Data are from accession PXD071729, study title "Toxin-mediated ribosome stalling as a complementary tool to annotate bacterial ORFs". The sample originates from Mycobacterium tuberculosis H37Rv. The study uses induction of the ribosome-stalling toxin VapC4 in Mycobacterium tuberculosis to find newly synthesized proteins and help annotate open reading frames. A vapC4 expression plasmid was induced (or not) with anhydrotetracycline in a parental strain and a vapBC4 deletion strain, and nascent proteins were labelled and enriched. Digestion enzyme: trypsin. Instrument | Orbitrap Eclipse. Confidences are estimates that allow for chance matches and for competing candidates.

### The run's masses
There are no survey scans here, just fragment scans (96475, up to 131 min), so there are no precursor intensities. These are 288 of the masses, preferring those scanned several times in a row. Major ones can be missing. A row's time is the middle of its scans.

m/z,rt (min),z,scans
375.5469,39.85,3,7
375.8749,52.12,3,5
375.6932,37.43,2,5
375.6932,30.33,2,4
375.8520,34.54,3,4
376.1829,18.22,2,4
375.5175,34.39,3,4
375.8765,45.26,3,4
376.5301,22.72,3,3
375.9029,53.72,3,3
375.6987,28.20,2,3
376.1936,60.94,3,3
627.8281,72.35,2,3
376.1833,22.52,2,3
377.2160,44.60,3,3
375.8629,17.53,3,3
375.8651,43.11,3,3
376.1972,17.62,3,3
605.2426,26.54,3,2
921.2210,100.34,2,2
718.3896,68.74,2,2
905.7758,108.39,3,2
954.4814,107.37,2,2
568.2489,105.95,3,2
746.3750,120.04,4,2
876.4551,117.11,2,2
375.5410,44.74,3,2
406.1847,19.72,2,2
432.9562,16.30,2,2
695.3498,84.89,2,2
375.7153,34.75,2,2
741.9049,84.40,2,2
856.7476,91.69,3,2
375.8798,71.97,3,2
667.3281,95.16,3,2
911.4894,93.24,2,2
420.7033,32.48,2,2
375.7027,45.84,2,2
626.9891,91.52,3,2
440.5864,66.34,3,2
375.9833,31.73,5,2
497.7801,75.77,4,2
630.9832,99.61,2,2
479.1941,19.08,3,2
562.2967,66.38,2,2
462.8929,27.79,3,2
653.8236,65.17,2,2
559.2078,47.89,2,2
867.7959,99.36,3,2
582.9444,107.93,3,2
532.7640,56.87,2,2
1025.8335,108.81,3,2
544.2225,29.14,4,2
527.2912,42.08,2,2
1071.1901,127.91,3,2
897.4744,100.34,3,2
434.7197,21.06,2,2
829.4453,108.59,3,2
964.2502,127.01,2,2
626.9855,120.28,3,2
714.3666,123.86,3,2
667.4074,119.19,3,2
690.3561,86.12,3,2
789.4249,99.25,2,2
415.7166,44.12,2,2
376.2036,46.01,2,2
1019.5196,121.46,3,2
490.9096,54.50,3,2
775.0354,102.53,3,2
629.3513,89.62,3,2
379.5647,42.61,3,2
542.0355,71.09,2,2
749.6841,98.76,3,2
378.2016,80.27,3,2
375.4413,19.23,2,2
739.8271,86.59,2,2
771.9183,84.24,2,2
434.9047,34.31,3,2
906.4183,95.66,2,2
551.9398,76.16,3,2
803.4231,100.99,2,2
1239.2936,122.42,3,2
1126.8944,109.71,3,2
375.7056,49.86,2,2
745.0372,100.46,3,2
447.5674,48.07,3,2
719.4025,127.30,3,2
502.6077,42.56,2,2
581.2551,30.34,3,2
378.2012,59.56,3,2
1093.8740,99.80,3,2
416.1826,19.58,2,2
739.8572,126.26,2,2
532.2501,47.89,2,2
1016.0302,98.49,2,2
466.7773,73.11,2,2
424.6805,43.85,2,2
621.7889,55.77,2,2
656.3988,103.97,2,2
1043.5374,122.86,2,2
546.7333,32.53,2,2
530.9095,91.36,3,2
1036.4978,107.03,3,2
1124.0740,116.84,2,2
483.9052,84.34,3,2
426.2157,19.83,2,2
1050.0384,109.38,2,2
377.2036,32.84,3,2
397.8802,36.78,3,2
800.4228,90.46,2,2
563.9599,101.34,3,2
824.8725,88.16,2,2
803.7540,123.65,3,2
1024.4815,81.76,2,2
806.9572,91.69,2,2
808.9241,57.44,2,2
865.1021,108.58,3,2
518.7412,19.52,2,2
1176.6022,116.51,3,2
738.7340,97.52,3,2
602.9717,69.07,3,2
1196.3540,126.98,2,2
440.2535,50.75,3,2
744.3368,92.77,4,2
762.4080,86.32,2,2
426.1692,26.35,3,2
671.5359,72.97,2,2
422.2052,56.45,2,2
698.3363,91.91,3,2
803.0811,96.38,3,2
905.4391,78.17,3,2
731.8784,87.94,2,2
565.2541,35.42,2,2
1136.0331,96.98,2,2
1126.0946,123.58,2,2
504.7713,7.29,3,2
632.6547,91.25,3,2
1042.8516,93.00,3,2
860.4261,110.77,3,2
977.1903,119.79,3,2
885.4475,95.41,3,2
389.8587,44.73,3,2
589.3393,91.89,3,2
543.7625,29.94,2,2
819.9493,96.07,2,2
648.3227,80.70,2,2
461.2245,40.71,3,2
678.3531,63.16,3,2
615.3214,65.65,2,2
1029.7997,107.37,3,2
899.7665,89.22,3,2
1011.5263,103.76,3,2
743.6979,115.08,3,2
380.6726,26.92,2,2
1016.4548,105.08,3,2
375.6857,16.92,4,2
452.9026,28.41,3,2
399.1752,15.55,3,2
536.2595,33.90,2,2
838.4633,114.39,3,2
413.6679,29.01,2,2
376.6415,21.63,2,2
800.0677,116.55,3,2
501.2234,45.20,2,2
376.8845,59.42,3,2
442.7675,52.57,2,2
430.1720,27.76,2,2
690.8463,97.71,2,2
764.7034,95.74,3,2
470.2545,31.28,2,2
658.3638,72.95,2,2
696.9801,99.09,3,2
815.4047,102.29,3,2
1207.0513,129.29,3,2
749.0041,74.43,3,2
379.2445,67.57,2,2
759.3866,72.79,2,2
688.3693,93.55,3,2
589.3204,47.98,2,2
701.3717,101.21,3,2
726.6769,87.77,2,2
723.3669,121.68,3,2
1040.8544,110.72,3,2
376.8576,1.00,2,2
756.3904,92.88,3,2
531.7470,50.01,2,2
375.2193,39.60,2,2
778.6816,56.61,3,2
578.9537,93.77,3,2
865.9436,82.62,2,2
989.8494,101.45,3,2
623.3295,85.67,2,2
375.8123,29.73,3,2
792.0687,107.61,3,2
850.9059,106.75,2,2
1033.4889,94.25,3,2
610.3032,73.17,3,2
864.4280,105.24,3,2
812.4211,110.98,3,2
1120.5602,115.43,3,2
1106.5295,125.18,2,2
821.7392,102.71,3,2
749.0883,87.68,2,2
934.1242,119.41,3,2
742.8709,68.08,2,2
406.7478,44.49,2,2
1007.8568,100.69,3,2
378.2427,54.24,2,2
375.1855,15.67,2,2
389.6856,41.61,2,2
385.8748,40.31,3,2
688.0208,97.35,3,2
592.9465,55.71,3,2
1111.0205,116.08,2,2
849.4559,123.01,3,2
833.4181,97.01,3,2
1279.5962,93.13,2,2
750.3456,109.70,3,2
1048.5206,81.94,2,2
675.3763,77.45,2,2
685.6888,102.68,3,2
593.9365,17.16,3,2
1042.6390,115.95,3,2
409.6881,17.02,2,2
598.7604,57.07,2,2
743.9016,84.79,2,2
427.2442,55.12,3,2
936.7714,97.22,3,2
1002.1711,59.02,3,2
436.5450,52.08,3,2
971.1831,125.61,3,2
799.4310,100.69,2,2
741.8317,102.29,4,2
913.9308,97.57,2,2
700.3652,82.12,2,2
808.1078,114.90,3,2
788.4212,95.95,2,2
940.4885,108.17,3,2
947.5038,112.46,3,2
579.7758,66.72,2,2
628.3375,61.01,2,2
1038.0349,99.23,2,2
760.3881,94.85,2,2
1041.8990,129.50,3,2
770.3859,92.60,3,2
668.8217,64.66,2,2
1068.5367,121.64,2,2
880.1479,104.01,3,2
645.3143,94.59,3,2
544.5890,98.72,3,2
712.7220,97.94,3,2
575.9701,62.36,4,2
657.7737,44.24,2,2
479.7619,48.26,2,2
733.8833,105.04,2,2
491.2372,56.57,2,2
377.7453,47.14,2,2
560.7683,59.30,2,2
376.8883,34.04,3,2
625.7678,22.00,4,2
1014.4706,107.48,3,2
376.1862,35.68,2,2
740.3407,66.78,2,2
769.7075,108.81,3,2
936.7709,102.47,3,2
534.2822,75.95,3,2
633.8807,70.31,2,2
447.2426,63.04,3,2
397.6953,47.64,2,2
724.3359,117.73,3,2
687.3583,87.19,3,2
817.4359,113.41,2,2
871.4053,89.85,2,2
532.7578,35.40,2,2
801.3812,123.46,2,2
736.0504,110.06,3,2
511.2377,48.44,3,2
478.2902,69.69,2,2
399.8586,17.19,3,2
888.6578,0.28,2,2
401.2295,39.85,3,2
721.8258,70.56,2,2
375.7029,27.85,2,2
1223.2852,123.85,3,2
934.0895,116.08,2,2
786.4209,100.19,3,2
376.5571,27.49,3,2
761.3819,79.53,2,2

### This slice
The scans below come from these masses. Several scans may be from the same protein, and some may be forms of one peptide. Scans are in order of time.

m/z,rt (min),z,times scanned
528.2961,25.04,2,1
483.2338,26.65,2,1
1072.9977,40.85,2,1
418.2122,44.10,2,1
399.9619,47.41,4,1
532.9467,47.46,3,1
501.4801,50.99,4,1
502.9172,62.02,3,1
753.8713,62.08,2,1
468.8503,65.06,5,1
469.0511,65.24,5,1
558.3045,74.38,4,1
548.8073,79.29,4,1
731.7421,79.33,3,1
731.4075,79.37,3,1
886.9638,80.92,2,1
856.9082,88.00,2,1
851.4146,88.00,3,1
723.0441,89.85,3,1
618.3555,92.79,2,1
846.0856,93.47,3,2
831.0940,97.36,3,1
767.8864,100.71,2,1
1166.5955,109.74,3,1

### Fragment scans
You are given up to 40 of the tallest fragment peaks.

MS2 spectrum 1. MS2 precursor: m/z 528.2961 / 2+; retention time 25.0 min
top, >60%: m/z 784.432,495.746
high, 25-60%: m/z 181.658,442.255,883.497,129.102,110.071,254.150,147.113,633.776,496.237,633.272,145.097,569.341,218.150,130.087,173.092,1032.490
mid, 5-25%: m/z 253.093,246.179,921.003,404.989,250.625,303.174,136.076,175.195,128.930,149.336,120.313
Best candidate: ATVSQHSVVK (almost certain)
From: Putative alcohol dehydrogenase D (adhD, P9WQB9)
Ions assigned: 110.071 [imm H], 129.102 [y1-H2O], 130.087 [y1-NH3], 145.097 [a2], 147.113 [y1], 173.092 [b2], 246.179 [y2], 254.150 [b3-H2O], 442.255 [y8²⁺], 569.341 [y5], 784.432 [y7], 883.497 [y8]

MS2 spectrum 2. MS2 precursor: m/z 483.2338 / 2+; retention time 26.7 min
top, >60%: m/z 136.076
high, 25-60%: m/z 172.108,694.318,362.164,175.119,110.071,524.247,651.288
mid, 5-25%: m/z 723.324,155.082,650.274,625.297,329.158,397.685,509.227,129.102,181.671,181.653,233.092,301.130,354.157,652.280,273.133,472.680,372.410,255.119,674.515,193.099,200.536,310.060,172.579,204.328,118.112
Best candidate: unidentified

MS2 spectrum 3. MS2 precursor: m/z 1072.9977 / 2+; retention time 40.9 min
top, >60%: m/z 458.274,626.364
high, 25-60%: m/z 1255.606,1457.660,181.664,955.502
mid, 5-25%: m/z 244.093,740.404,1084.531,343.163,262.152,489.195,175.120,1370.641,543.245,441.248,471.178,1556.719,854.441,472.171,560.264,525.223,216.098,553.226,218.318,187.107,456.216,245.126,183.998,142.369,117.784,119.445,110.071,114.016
Best candidate: no confident match
Several fragments fit a peptide of similar m/z: VSGTNEVSDGNETNNPAPVSR (2+), giving 175.120 [y1], 187.107 [b2], 262.152 [y2], 458.274 [y4], 626.364 [y6], 740.404 [y7], 955.502 [y9], 1255.606 [y12], 1457.660 [y14]

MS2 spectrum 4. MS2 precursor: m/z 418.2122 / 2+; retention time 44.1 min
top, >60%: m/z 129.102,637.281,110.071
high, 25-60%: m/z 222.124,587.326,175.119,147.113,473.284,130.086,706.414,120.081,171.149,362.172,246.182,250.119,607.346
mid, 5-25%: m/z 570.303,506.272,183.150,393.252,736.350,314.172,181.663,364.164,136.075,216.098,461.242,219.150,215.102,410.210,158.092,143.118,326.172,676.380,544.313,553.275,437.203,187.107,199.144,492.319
Best candidate: VVAEMMR (almost certain)
From: Molybdopterin molybdenumtransferase 2 (moaE2, P9WJQ5)
Ions assigned: 158.092 [y1-NH3], 171.149 [a2], 175.119 [y1], 199.144 [b2], 437.203 [y3], 637.281 [y5], 736.350 [y6]
Looks chimeric with: KVDVFVK (2+), giving 147.113 [y1], 246.182 [y2], 393.252 [y3], 492.319 [y4], 607.346 [y5], 706.414 [y6]

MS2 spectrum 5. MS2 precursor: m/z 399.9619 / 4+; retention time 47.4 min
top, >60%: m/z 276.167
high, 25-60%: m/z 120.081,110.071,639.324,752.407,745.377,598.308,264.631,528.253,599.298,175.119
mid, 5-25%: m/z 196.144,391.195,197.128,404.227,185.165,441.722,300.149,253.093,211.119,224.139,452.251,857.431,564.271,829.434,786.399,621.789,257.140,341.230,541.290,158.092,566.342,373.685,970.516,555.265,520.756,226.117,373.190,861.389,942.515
Best candidate: VLARPGAADFAHDTR (almost certain)
From: Probable pyruvate, phosphate dikinase PpdK (ppdK, O06579)
Ions assigned: 110.071 [imm H], 120.081 [imm F], 158.092 [y1-NH3], 175.119 [y1], 185.165 [a2], 226.117 [internal-PGA], 253.093 [internal-HD], 264.631 [y4²⁺], 276.167 [y2], 300.149 [y5²⁺], 341.230 [internal-LAR], 373.685 [y6²⁺], 391.195 [y3], 528.253 [y4], 861.389 [y7]

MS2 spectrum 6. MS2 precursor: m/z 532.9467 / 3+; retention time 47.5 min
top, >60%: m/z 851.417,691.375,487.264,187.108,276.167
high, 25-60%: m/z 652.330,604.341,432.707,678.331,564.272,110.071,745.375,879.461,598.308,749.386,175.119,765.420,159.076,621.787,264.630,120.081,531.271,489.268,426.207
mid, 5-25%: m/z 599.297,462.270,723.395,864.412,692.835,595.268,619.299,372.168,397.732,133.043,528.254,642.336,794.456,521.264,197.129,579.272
The same neutral mass as scan 5, in a different charge state and at about the same time. Shared peaks include that scan's y1, y2, y4 and y4²⁺.
Best candidate: VLARPGAADFAHDTR (almost certain)
From: Probable pyruvate, phosphate dikinase PpdK (ppdK, O06579)
Ions assigned: 110.071 [imm H], 120.081 [imm F], 175.119 [y1], 264.630 [y4²⁺], 276.167 [y2], 528.254 [y4], 579.272 [y11²⁺], 599.297 [y5], 652.330 [b13-H2O²⁺], 692.835 [y13²⁺], 749.386 [y14²⁺]

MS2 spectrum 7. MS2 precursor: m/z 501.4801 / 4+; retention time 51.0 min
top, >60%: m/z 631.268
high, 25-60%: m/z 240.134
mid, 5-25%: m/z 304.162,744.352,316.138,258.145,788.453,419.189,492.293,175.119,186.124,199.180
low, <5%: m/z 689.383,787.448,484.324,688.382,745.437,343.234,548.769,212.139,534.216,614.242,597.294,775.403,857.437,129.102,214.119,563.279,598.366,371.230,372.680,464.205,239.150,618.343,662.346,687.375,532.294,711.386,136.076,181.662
Best candidate: QGYFGPC[Carbamidomethyl]PPAGTGTHHYR (about even)
From: Putative lipoprotein LppC (lppC, P9WFN3), if the peptide is right
Ions assigned: 136.076 [imm Y], 175.119 [y1], 548.769 [y10²⁺], 597.294 [y11²⁺]
Looks chimeric with: GSLLPDDER (2+), giving 258.145 [b3], 304.162 [y2], 371.230 [b4], 419.189 [y3], 534.216 [y4], 631.268 [y5], 744.352 [y6], 857.437 [y7]

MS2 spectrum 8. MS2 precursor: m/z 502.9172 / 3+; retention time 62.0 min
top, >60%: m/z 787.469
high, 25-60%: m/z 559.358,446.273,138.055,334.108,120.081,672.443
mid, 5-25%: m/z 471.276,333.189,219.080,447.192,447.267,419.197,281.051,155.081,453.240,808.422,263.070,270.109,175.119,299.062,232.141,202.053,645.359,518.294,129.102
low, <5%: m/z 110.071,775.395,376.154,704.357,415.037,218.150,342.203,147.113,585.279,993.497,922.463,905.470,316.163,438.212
Best candidate: FGATHAFADAASAAAK (highly likely)
From: Putative alcohol dehydrogenase D (adhD, P9WQB9)
Ions assigned: 110.071 [imm H], 120.081 [imm F], 129.102 [y1-H2O], 147.113 [y1], 218.150 [y2], 518.294 [y6], 585.279 [b6], 704.357 [y8], 775.395 [y9], 922.463 [y10], 993.497 [y11]
Looks chimeric with: AM[Oxidation]DLILTGR (2+), giving 175.119 [y1], 219.080 [b2], 232.141 [y2], 333.189 [y3], 334.108 [b3], 446.273 [y4], 447.192 [b4], 559.358 [y5], 672.443 [y6], 787.469 [y7]

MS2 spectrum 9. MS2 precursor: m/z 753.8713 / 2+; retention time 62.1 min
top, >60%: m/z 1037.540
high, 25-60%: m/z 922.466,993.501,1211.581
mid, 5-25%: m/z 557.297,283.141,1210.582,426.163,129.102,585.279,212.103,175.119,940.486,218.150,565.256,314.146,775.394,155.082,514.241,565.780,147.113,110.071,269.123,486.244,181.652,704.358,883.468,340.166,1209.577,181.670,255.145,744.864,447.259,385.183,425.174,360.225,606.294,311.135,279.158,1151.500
Same neutral mass as scan 8, at another charge and at about the same time. Recurring here: scan 8's b6, y1, y2, y8, y9, y10 and y11.
Best candidate: FGATHAFADAASAAAK (almost certain)
From: Putative alcohol dehydrogenase D (adhD, P9WQB9)
Ions assigned: 110.071 [imm H], 129.102 [y1-H2O], 147.113 [y1], 218.150 [y2], 360.225 [y4], 447.259 [y5], 486.244 [a5], 514.241 [b5], 565.256 [b12-H2O²⁺], 565.780 [y12²⁺], 585.279 [b6], 704.358 [y8], 744.864 [parent-H2O²⁺], 775.394 [y9], 922.466 [y10], 993.501 [y11]

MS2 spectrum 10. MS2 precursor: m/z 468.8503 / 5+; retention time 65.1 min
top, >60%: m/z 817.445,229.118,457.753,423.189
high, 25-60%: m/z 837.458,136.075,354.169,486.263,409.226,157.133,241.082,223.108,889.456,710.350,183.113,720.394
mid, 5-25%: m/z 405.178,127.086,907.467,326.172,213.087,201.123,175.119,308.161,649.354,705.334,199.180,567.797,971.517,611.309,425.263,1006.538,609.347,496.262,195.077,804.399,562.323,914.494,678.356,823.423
Best candidate: AILDHQAGTVISYGPPASHHLR (almost certain)
From: Molybdopterin molybdenumtransferase 2 (moaE2, P9WJQ5)
Ions assigned: 136.075 [imm Y], 157.133 [a2], 175.119 [y1], 183.113 [internal-TV-H2O], 201.123 [internal-TV], 229.118 [internal-LD], 405.178 [internal-SYGP], 409.226 [y7²⁺], 425.263 [y3], 457.753 [y8²⁺], 486.263 [y9²⁺], 562.323 [y4], 567.797 [y10²⁺], 611.309 [y11²⁺], 649.354 [y5], 678.356 [b6], 720.394 [y6], 817.445 [y7], 823.423 [y16-NH3²⁺], 889.456 [b9-H2O], 907.467 [b9], 914.494 [y8], 971.517 [y9], 1006.538 [b10]

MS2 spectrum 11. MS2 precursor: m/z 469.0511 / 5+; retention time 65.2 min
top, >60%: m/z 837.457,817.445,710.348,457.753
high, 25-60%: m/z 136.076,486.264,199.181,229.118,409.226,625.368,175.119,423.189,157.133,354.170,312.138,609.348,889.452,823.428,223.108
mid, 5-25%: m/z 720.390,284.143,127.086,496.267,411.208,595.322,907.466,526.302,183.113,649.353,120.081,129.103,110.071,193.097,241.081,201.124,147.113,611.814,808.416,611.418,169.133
Best candidate: AILDHQAGTVISYGPPASHHLR picked at isotope +1 (highly likely)
From: Molybdopterin molybdenumtransferase 2 (moaE2, P9WJQ5)
Ions assigned: 110.071 [imm H], 136.076 [imm Y], 157.133 [a2], 175.119 [y1], 183.113 [internal-TV-H2O], 201.124 [internal-TV], 229.118 [internal-LD], 409.226 [y7²⁺], 457.753 [y8²⁺], 486.264 [y9²⁺], 595.322 [b12-NH3²⁺], 649.353 [y5], 720.390 [y6], 817.445 [y7], 823.428 [y16-NH3²⁺], 889.452 [b9-H2O], 907.466 [b9]

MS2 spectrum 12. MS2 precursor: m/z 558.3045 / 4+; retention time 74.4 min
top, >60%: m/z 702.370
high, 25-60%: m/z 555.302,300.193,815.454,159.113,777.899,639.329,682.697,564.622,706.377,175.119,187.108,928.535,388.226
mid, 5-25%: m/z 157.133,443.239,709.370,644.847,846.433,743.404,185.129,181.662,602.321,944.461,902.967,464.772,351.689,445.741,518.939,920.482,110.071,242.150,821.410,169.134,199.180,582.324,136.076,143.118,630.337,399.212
Best candidate: LALQLHHEGLIDDTETLRR (almost certain)
From: Probable pyruvate, phosphate dikinase PpdK (ppdK, O06579)
Ions assigned: 110.071 [imm H], 157.133 [a2], 175.119 [y1], 185.129 [b2], 388.226 [y6²⁺], 445.741 [y7²⁺], 518.939 [y13³⁺], 564.622 [y14³⁺], 602.321 [y15³⁺], 644.847 [y11²⁺], 682.697 [y17³⁺], 706.377 [y18³⁺], 709.370 [y12²⁺], 777.899 [y13²⁺], 846.433 [y14²⁺], 902.967 [y15²⁺]
Looks chimeric with: SVLLFGVSHR (2+), giving 187.108 [b2], 300.193 [b3], 399.212 [y3], 555.302 [y5], 702.370 [y6], 815.454 [y7], 928.535 [y8]

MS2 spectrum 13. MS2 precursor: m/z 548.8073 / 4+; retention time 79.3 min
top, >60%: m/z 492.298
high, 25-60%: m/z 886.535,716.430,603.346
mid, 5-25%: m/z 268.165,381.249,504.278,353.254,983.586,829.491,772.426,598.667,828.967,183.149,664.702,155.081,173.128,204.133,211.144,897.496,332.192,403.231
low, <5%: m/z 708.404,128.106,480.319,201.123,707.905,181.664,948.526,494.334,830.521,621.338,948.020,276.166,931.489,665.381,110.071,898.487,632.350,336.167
Best candidate: VTPTHIETLLRPSLQTETR (highly likely)
From: Probable pyruvate, phosphate dikinase PpdK (ppdK, O06579)
Ions assigned: 110.071 [imm H], 173.128 [a2], 201.123 [b2], 276.166 [y2], 598.667 [y15³⁺], 632.350 [y16³⁺], 664.702 [y17³⁺], 707.905 [y12²⁺], 708.404 [y12²⁺+i], 772.426 [y13²⁺], 828.967 [y14²⁺], 897.496 [y15²⁺], 931.489 [y8], 948.020 [y16²⁺], 948.526 [y16²⁺+i]
Looks chimeric with: LPGLLVTAGAGK (2+), giving 204.133 [y2], 211.144 [b2], 268.165 [b3], 332.192 [y4], 381.249 [b4], 403.231 [y5], 494.334 [b5], 504.278 [y6], 603.346 [y7], 716.430 [y8], 886.535 [y10], 983.586 [y11]

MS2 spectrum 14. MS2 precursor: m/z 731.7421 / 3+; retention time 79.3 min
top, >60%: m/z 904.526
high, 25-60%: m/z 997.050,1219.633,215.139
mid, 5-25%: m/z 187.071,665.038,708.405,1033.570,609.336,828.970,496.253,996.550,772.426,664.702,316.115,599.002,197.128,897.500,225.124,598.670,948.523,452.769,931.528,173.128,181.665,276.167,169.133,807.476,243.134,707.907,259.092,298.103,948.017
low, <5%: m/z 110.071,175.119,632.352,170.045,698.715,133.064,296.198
Best candidate: VTPTHIETLLRPSLQTETR picked at isotope +1 (highly likely)
From: Probable pyruvate, phosphate dikinase PpdK (ppdK, O06579)
Ions assigned: 110.071 [imm H], 173.128 [a2], 175.119 [y1], 276.167 [y2], 632.352 [y16³⁺], 664.702 [y17³⁺], 665.038 [y17³⁺+i], 707.907 [y12²⁺], 708.405 [y12²⁺+i], 772.426 [y13²⁺], 828.970 [y14²⁺], 897.500 [y15²⁺], 948.017 [y16²⁺], 948.523 [y16²⁺+i], 996.550 [y17²⁺], 997.050 [y17²⁺+i]

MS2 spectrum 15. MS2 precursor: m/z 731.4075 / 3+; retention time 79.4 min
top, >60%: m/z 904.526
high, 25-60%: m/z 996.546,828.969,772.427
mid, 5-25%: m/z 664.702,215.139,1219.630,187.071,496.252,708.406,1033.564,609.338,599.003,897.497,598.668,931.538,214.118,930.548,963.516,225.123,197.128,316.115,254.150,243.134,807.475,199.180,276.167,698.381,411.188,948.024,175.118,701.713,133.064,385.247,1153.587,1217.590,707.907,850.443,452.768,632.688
The same neutral mass as scan 13, in a different charge state and at about the same time. Shared peaks include that scan's y2, y12²⁺, y13²⁺, y14²⁺, y15²⁺, y16²⁺ and y17³⁺.
Best candidate: VTPTHIETLLRPSLQTETR (highly likely)
From: Probable pyruvate, phosphate dikinase PpdK (ppdK, O06579)
Ions assigned: 175.118 [y1], 276.167 [y2], 664.702 [y17³⁺], 698.381 [y18³⁺], 707.907 [y12²⁺], 772.427 [y13²⁺], 828.969 [y14²⁺], 897.497 [y15²⁺], 948.024 [y16²⁺], 996.546 [y17²⁺]
Looks chimeric with: ELGEEPVVLGTYR (2+), giving 243.134 [b2], 496.252 [y4], 609.338 [y5], 708.406 [y6], 807.475 [y7], 904.526 [y8], 1033.564 [y9], 1219.630 [y11]

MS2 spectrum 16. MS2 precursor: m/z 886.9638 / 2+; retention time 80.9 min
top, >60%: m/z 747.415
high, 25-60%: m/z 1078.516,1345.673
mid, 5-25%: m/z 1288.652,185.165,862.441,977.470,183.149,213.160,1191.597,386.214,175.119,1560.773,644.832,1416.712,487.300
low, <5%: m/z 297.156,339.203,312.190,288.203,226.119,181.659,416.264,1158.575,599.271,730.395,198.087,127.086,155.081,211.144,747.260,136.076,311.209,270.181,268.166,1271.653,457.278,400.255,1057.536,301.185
Best candidate: IVGSAGPITDDPYAQLR (almost certain)
From: Probable pyruvate, phosphate dikinase PpdK (ppdK, O06579)
Ions assigned: 127.086 [internal-GP-CO], 136.076 [imm Y], 155.081 [internal-GP], 175.119 [y1], 183.149 [internal-PI-CO], 185.165 [a2], 211.144 [internal-PI], 213.160 [b2], 226.119 [internal-AGP], 268.166 [internal-GPI], 270.181 [b3], 288.203 [y2], 312.190 [internal-PIT], 339.203 [b4-H2O], 416.264 [y3], 487.300 [y4], 644.832 [y11²⁺], 730.395 [y6-NH3], 747.415 [y6], 862.441 [y7], 977.470 [y8], 1078.516 [y9], 1191.597 [y10], 1288.652 [y11], 1345.673 [y12], 1416.712 [y13], 1560.773 [y15]

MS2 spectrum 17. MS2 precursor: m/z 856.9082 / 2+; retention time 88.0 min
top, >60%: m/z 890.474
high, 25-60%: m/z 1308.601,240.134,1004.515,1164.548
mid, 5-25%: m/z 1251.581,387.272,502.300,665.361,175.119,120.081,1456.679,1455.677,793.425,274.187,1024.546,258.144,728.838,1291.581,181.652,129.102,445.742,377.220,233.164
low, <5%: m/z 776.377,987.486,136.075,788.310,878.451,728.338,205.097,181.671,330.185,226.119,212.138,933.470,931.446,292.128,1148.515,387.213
Best candidate: GSLFGSC[Carbamidomethyl]NPQYDIVR (almost certain)
From: Putative alcohol dehydrogenase D (adhD, P9WQB9)
Ions assigned: 120.081 [imm F], 136.075 [imm Y], 175.119 [y1], 205.097 [internal-FG], 226.119 [internal-PQ], 240.134 [b3-H2O], 258.144 [b3], 274.187 [y2], 292.128 [internal-QY], 387.272 [y3], 445.742 [y7²⁺], 502.300 [y4], 665.361 [y5], 728.338 [y12²⁺], 728.838 [y12²⁺+i], 793.425 [y6], 890.474 [y7], 987.486 [y8-NH3], 1004.515 [y8], 1164.548 [y9], 1251.581 [y10], 1291.581 [y11-NH3], 1308.601 [y11], 1455.677 [y12], 1456.679 [y12+i]

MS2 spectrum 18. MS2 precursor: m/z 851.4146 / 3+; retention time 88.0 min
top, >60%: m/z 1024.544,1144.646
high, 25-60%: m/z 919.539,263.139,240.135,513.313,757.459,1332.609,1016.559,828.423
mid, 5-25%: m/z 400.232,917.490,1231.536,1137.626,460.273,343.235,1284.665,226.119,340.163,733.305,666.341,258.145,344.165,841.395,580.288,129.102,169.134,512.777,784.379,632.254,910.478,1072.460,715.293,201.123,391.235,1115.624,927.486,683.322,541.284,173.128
Best candidate: AEDTSGATPQNPVM[Oxidation]LPVAEDIPAGR (highly likely)
From: Molybdopterin molybdenumtransferase 2 (moaE2, P9WJQ5)
Ions assigned: 226.119 [internal-PAG], 340.163 [internal-PQN], 344.165 [internal-PVM[Oxidation]], 400.232 [y4], 512.777 [y10²⁺], 513.313 [y5], 632.254 [b7], 683.322 [internal-PQNPVM[Oxidation]], 715.293 [b8-H2O], 733.305 [b8], 828.423 [y8], 910.478 [y17²⁺], 927.486 [y9], 1024.544 [y10], 1072.460 [b11], 1137.626 [y11], 1284.665 [y12]
Looks chimeric with: AVEC[Carbamidomethyl]QVVC[Carbamidomethyl]PPFVAVK (2+), giving 757.459 [y7], 917.490 [y8], 1016.559 [y9], 1115.624 [y10]

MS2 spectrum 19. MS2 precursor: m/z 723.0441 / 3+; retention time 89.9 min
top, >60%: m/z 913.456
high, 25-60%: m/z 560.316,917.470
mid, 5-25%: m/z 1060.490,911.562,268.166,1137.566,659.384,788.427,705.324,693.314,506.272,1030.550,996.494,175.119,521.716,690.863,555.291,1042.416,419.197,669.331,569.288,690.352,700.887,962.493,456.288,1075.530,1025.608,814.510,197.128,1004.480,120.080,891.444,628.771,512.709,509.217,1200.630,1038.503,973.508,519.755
Best candidate: FPIVGGHEGSGVIEEVGAGVTR (highly likely)
From: Putative alcohol dehydrogenase D (adhD, P9WQB9)
Ions assigned: 120.080 [imm F], 175.119 [y1], 519.755 [b11²⁺], 560.316 [y6], 569.288 [b12²⁺], 659.384 [y7], 690.352 [b14²⁺], 788.427 [y8], 917.470 [y9], 1030.550 [y10], 1038.503 [b11], 1137.566 [b12]
Looks chimeric with: ITAVM[Oxidation]PFYPYAR (2+), giving 506.272 [y4], 669.331 [y5], 913.456 [y7], 1060.490 [y8]

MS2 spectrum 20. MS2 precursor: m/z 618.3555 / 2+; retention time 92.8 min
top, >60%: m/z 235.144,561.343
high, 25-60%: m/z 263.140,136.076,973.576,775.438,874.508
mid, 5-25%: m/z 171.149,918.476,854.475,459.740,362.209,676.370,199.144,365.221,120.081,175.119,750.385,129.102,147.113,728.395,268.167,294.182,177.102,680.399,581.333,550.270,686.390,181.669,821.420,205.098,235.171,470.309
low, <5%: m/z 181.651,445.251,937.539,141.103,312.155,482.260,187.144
Best candidate: YVVVVDPVAFK (almost certain)
From: Putative alcohol dehydrogenase D (adhD, P9WQB9)
Ions assigned: 120.081 [imm F], 129.102 [y1-H2O], 136.076 [imm Y], 147.113 [y1], 171.149 [internal-VV-CO], 199.144 [internal-VV], 235.144 [a2], 263.140 [b2], 268.167 [internal-PVA], 294.182 [y2], 312.155 [internal-VDP], 362.209 [b3], 365.221 [y3], 561.343 [y5], 676.370 [y6], 775.438 [y7], 874.508 [y8], 973.576 [y9]

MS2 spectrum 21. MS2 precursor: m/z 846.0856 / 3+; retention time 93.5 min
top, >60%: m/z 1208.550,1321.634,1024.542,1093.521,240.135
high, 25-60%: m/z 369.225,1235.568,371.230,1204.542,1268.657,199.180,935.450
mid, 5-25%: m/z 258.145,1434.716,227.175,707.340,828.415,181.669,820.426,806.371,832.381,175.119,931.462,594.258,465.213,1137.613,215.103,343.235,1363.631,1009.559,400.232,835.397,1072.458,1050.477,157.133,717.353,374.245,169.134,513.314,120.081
Against scan 18, this peptide measures about 15.99 Da lighter. The peaks in common include that scan's b11, y4, y5, y8, y10 and y11. Moved by the same mass: scan 18's y12 to 1268.657.
Best candidate: AEDTSGATPQNPVMLPVAEDIPAGR (highly likely)
From: Molybdopterin molybdenumtransferase 2 (moaE2, P9WJQ5)
Ions assigned: 175.119 [y1], 400.232 [y4], 513.314 [y5], 828.415 [y8], 1024.542 [y10], 1072.458 [b11], 1137.613 [y11], 1268.657 [y12]

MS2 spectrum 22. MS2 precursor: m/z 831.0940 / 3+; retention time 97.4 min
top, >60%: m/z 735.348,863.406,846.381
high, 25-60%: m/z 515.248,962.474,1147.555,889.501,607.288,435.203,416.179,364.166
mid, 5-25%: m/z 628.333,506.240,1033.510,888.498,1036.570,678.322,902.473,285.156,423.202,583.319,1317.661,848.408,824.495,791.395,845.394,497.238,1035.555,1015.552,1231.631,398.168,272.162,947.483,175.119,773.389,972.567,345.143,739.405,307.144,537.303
Best candidate: AGDTAVIYGVGGLGINAVQGATAAGC[Carbamidomethyl]K (almost certain)
From: Putative alcohol dehydrogenase D (adhD, P9WQB9)
Ions assigned: 272.162 [internal-TAV], 285.156 [internal-GIN], 307.144 [y2], 345.143 [b4], 364.166 [y3], 398.168 [b5-H2O], 416.179 [b5], 423.202 [y9-H2O²⁺], 435.203 [y4], 497.238 [b6-H2O], 506.240 [y5], 515.248 [b6], 607.288 [y6], 628.333 [b7], 678.322 [y7], 735.348 [y8], 773.389 [b8-H2O], 791.395 [b8], 845.394 [y9-H2O], 846.381 [y9-NH3], 863.406 [y9], 947.483 [b10], 962.474 [y10], 1033.510 [y11], 1147.555 [y12], 1231.631 [b14], 1317.661 [y14]

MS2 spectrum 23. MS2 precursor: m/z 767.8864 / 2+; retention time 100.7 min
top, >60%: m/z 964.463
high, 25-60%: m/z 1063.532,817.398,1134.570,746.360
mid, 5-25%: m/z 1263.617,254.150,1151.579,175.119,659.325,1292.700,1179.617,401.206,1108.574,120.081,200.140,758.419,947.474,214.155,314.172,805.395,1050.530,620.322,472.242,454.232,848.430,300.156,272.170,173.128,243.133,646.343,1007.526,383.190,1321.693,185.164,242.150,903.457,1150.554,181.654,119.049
Best candidate: ASIEAVFASWNSPR (almost certain)
From: Probable pyruvate, phosphate dikinase PpdK (ppdK, O06579)
Ions assigned: 120.081 [imm F], 175.119 [y1], 243.133 [internal-IE], 254.150 [b3-H2O], 272.170 [y2], 300.156 [internal-EAV], 314.172 [internal-IEA], 383.190 [b4-H2O], 401.206 [b4], 454.232 [b5-H2O], 472.242 [b5], 659.325 [y5], 746.360 [y6], 817.398 [y7], 964.463 [y8], 1063.532 [y9], 1134.570 [y10], 1263.617 [b12]

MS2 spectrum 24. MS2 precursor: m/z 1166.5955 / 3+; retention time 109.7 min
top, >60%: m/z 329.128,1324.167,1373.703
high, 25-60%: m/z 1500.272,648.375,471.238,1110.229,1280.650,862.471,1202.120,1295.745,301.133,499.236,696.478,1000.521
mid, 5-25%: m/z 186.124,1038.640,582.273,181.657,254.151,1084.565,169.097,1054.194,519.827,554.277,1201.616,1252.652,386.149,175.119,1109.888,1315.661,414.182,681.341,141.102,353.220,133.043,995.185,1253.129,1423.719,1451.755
Best candidate: GLPAC[Carbamidomethyl]PGVVSGTAYTEVDEALDAADRGEPVILVR (highly likely)
From: Probable pyruvate, phosphate dikinase PpdK (ppdK, O06579)
Ions assigned: 133.043 [imm C(cam)], 141.102 [internal-PA-CO], 169.097 [internal-PA], 175.119 [y1], 254.151 [internal-PGV], 329.128 [internal-PAC[Carbamidomethyl]], 353.220 [internal-PGVV], 386.149 [internal-AC[Carbamidomethyl]PG], 414.182 [internal-C[Carbamidomethyl]PGV], 471.238 [a5], 499.236 [b5], 519.827 [y9²⁺], 582.273 [internal-PAC[Carbamidomethyl]PGV], 648.375 [y12²⁺], 696.478 [y6], 862.471 [y16²⁺], 1038.640 [y9], 1084.565 [y20²⁺], 1109.888 [y32³⁺], 1110.229 [y32³⁺+i], 1201.616 [y22²⁺], 1202.120 [y22²⁺+i], 1280.650 [y24²⁺], 1295.745 [y12], 1315.661 [y25-NH3²⁺], 1324.167 [y25²⁺], 1373.703 [y26²⁺], 1451.755 [y28²⁺], 1500.272 [y29²⁺]

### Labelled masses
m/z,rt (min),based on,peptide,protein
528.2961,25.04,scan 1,ATVSQHSVVK,adhD
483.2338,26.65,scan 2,unknown,-
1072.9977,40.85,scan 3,unknown,-
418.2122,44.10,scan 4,VVAEMMR,moaE2
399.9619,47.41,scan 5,VLARPGAADFAHDTR,ppdK
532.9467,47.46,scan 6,VLARPGAADFAHDTR,ppdK
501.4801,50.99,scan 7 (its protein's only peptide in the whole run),QGYFGPC[Carbamidomethyl]PPAGTGTHHYR (uncertain),"lppC, if the peptide is right (rests on one peptide)"
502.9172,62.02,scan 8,FGATHAFADAASAAAK,adhD
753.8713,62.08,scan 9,FGATHAFADAASAAAK,adhD
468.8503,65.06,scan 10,AILDHQAGTVISYGPPASHHLR,moaE2
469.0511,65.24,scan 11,AILDHQAGTVISYGPPASHHLR picked at isotope +1,moaE2
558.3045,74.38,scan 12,LALQLHHEGLIDDTETLRR,ppdK
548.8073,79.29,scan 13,VTPTHIETLLRPSLQTETR,ppdK
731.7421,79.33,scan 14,VTPTHIETLLRPSLQTETR picked at isotope +1,ppdK
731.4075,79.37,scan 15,VTPTHIETLLRPSLQTETR,ppdK
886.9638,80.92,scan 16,IVGSAGPITDDPYAQLR,ppdK
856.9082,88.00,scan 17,GSLFGSC[Carbamidomethyl]NPQYDIVR,adhD
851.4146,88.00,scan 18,AEDTSGATPQNPVM[Oxidation]LPVAEDIPAGR,moaE2
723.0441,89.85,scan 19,FPIVGGHEGSGVIEEVGAGVTR,adhD
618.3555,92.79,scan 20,YVVVVDPVAFK,adhD
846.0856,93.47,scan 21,AEDTSGATPQNPVMLPVAEDIPAGR,moaE2
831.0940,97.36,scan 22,AGDTAVIYGVGGLGINAVQGATAAGC[Carbamidomethyl]K,adhD
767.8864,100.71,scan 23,ASIEAVFASWNSPR,ppdK
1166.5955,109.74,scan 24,GLPAC[Carbamidomethyl]PGVVSGTAYTEVDEALDAADRGEPVILVR,ppdK

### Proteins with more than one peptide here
- Scans 1, 8, 9, 17, 19, 20 and 22: 6 peptides of Putative alcohol dehydrogenase D (adhD, P9WQB9). These scans cover residues 55-76, 143-152, 184-221, 228-243 and 310-324 of its 368 residues.
- Scans 4, 10, 11, 18 and 21: 3 peptides of Molybdopterin molybdenumtransferase 2 (moaE2, P9WJQ5). These scans cover residues 10-16, 58-82 and 354-375 of its 405 residues.
- Scans 5, 6, 12, 13, 14, 15, 16, 23 and 24: 6 peptides of Probable pyruvate, phosphate dikinase PpdK (ppdK, O06579). These scans cover residues 132-146, 156-186, 316-353 and 362-395 of its 490 residues.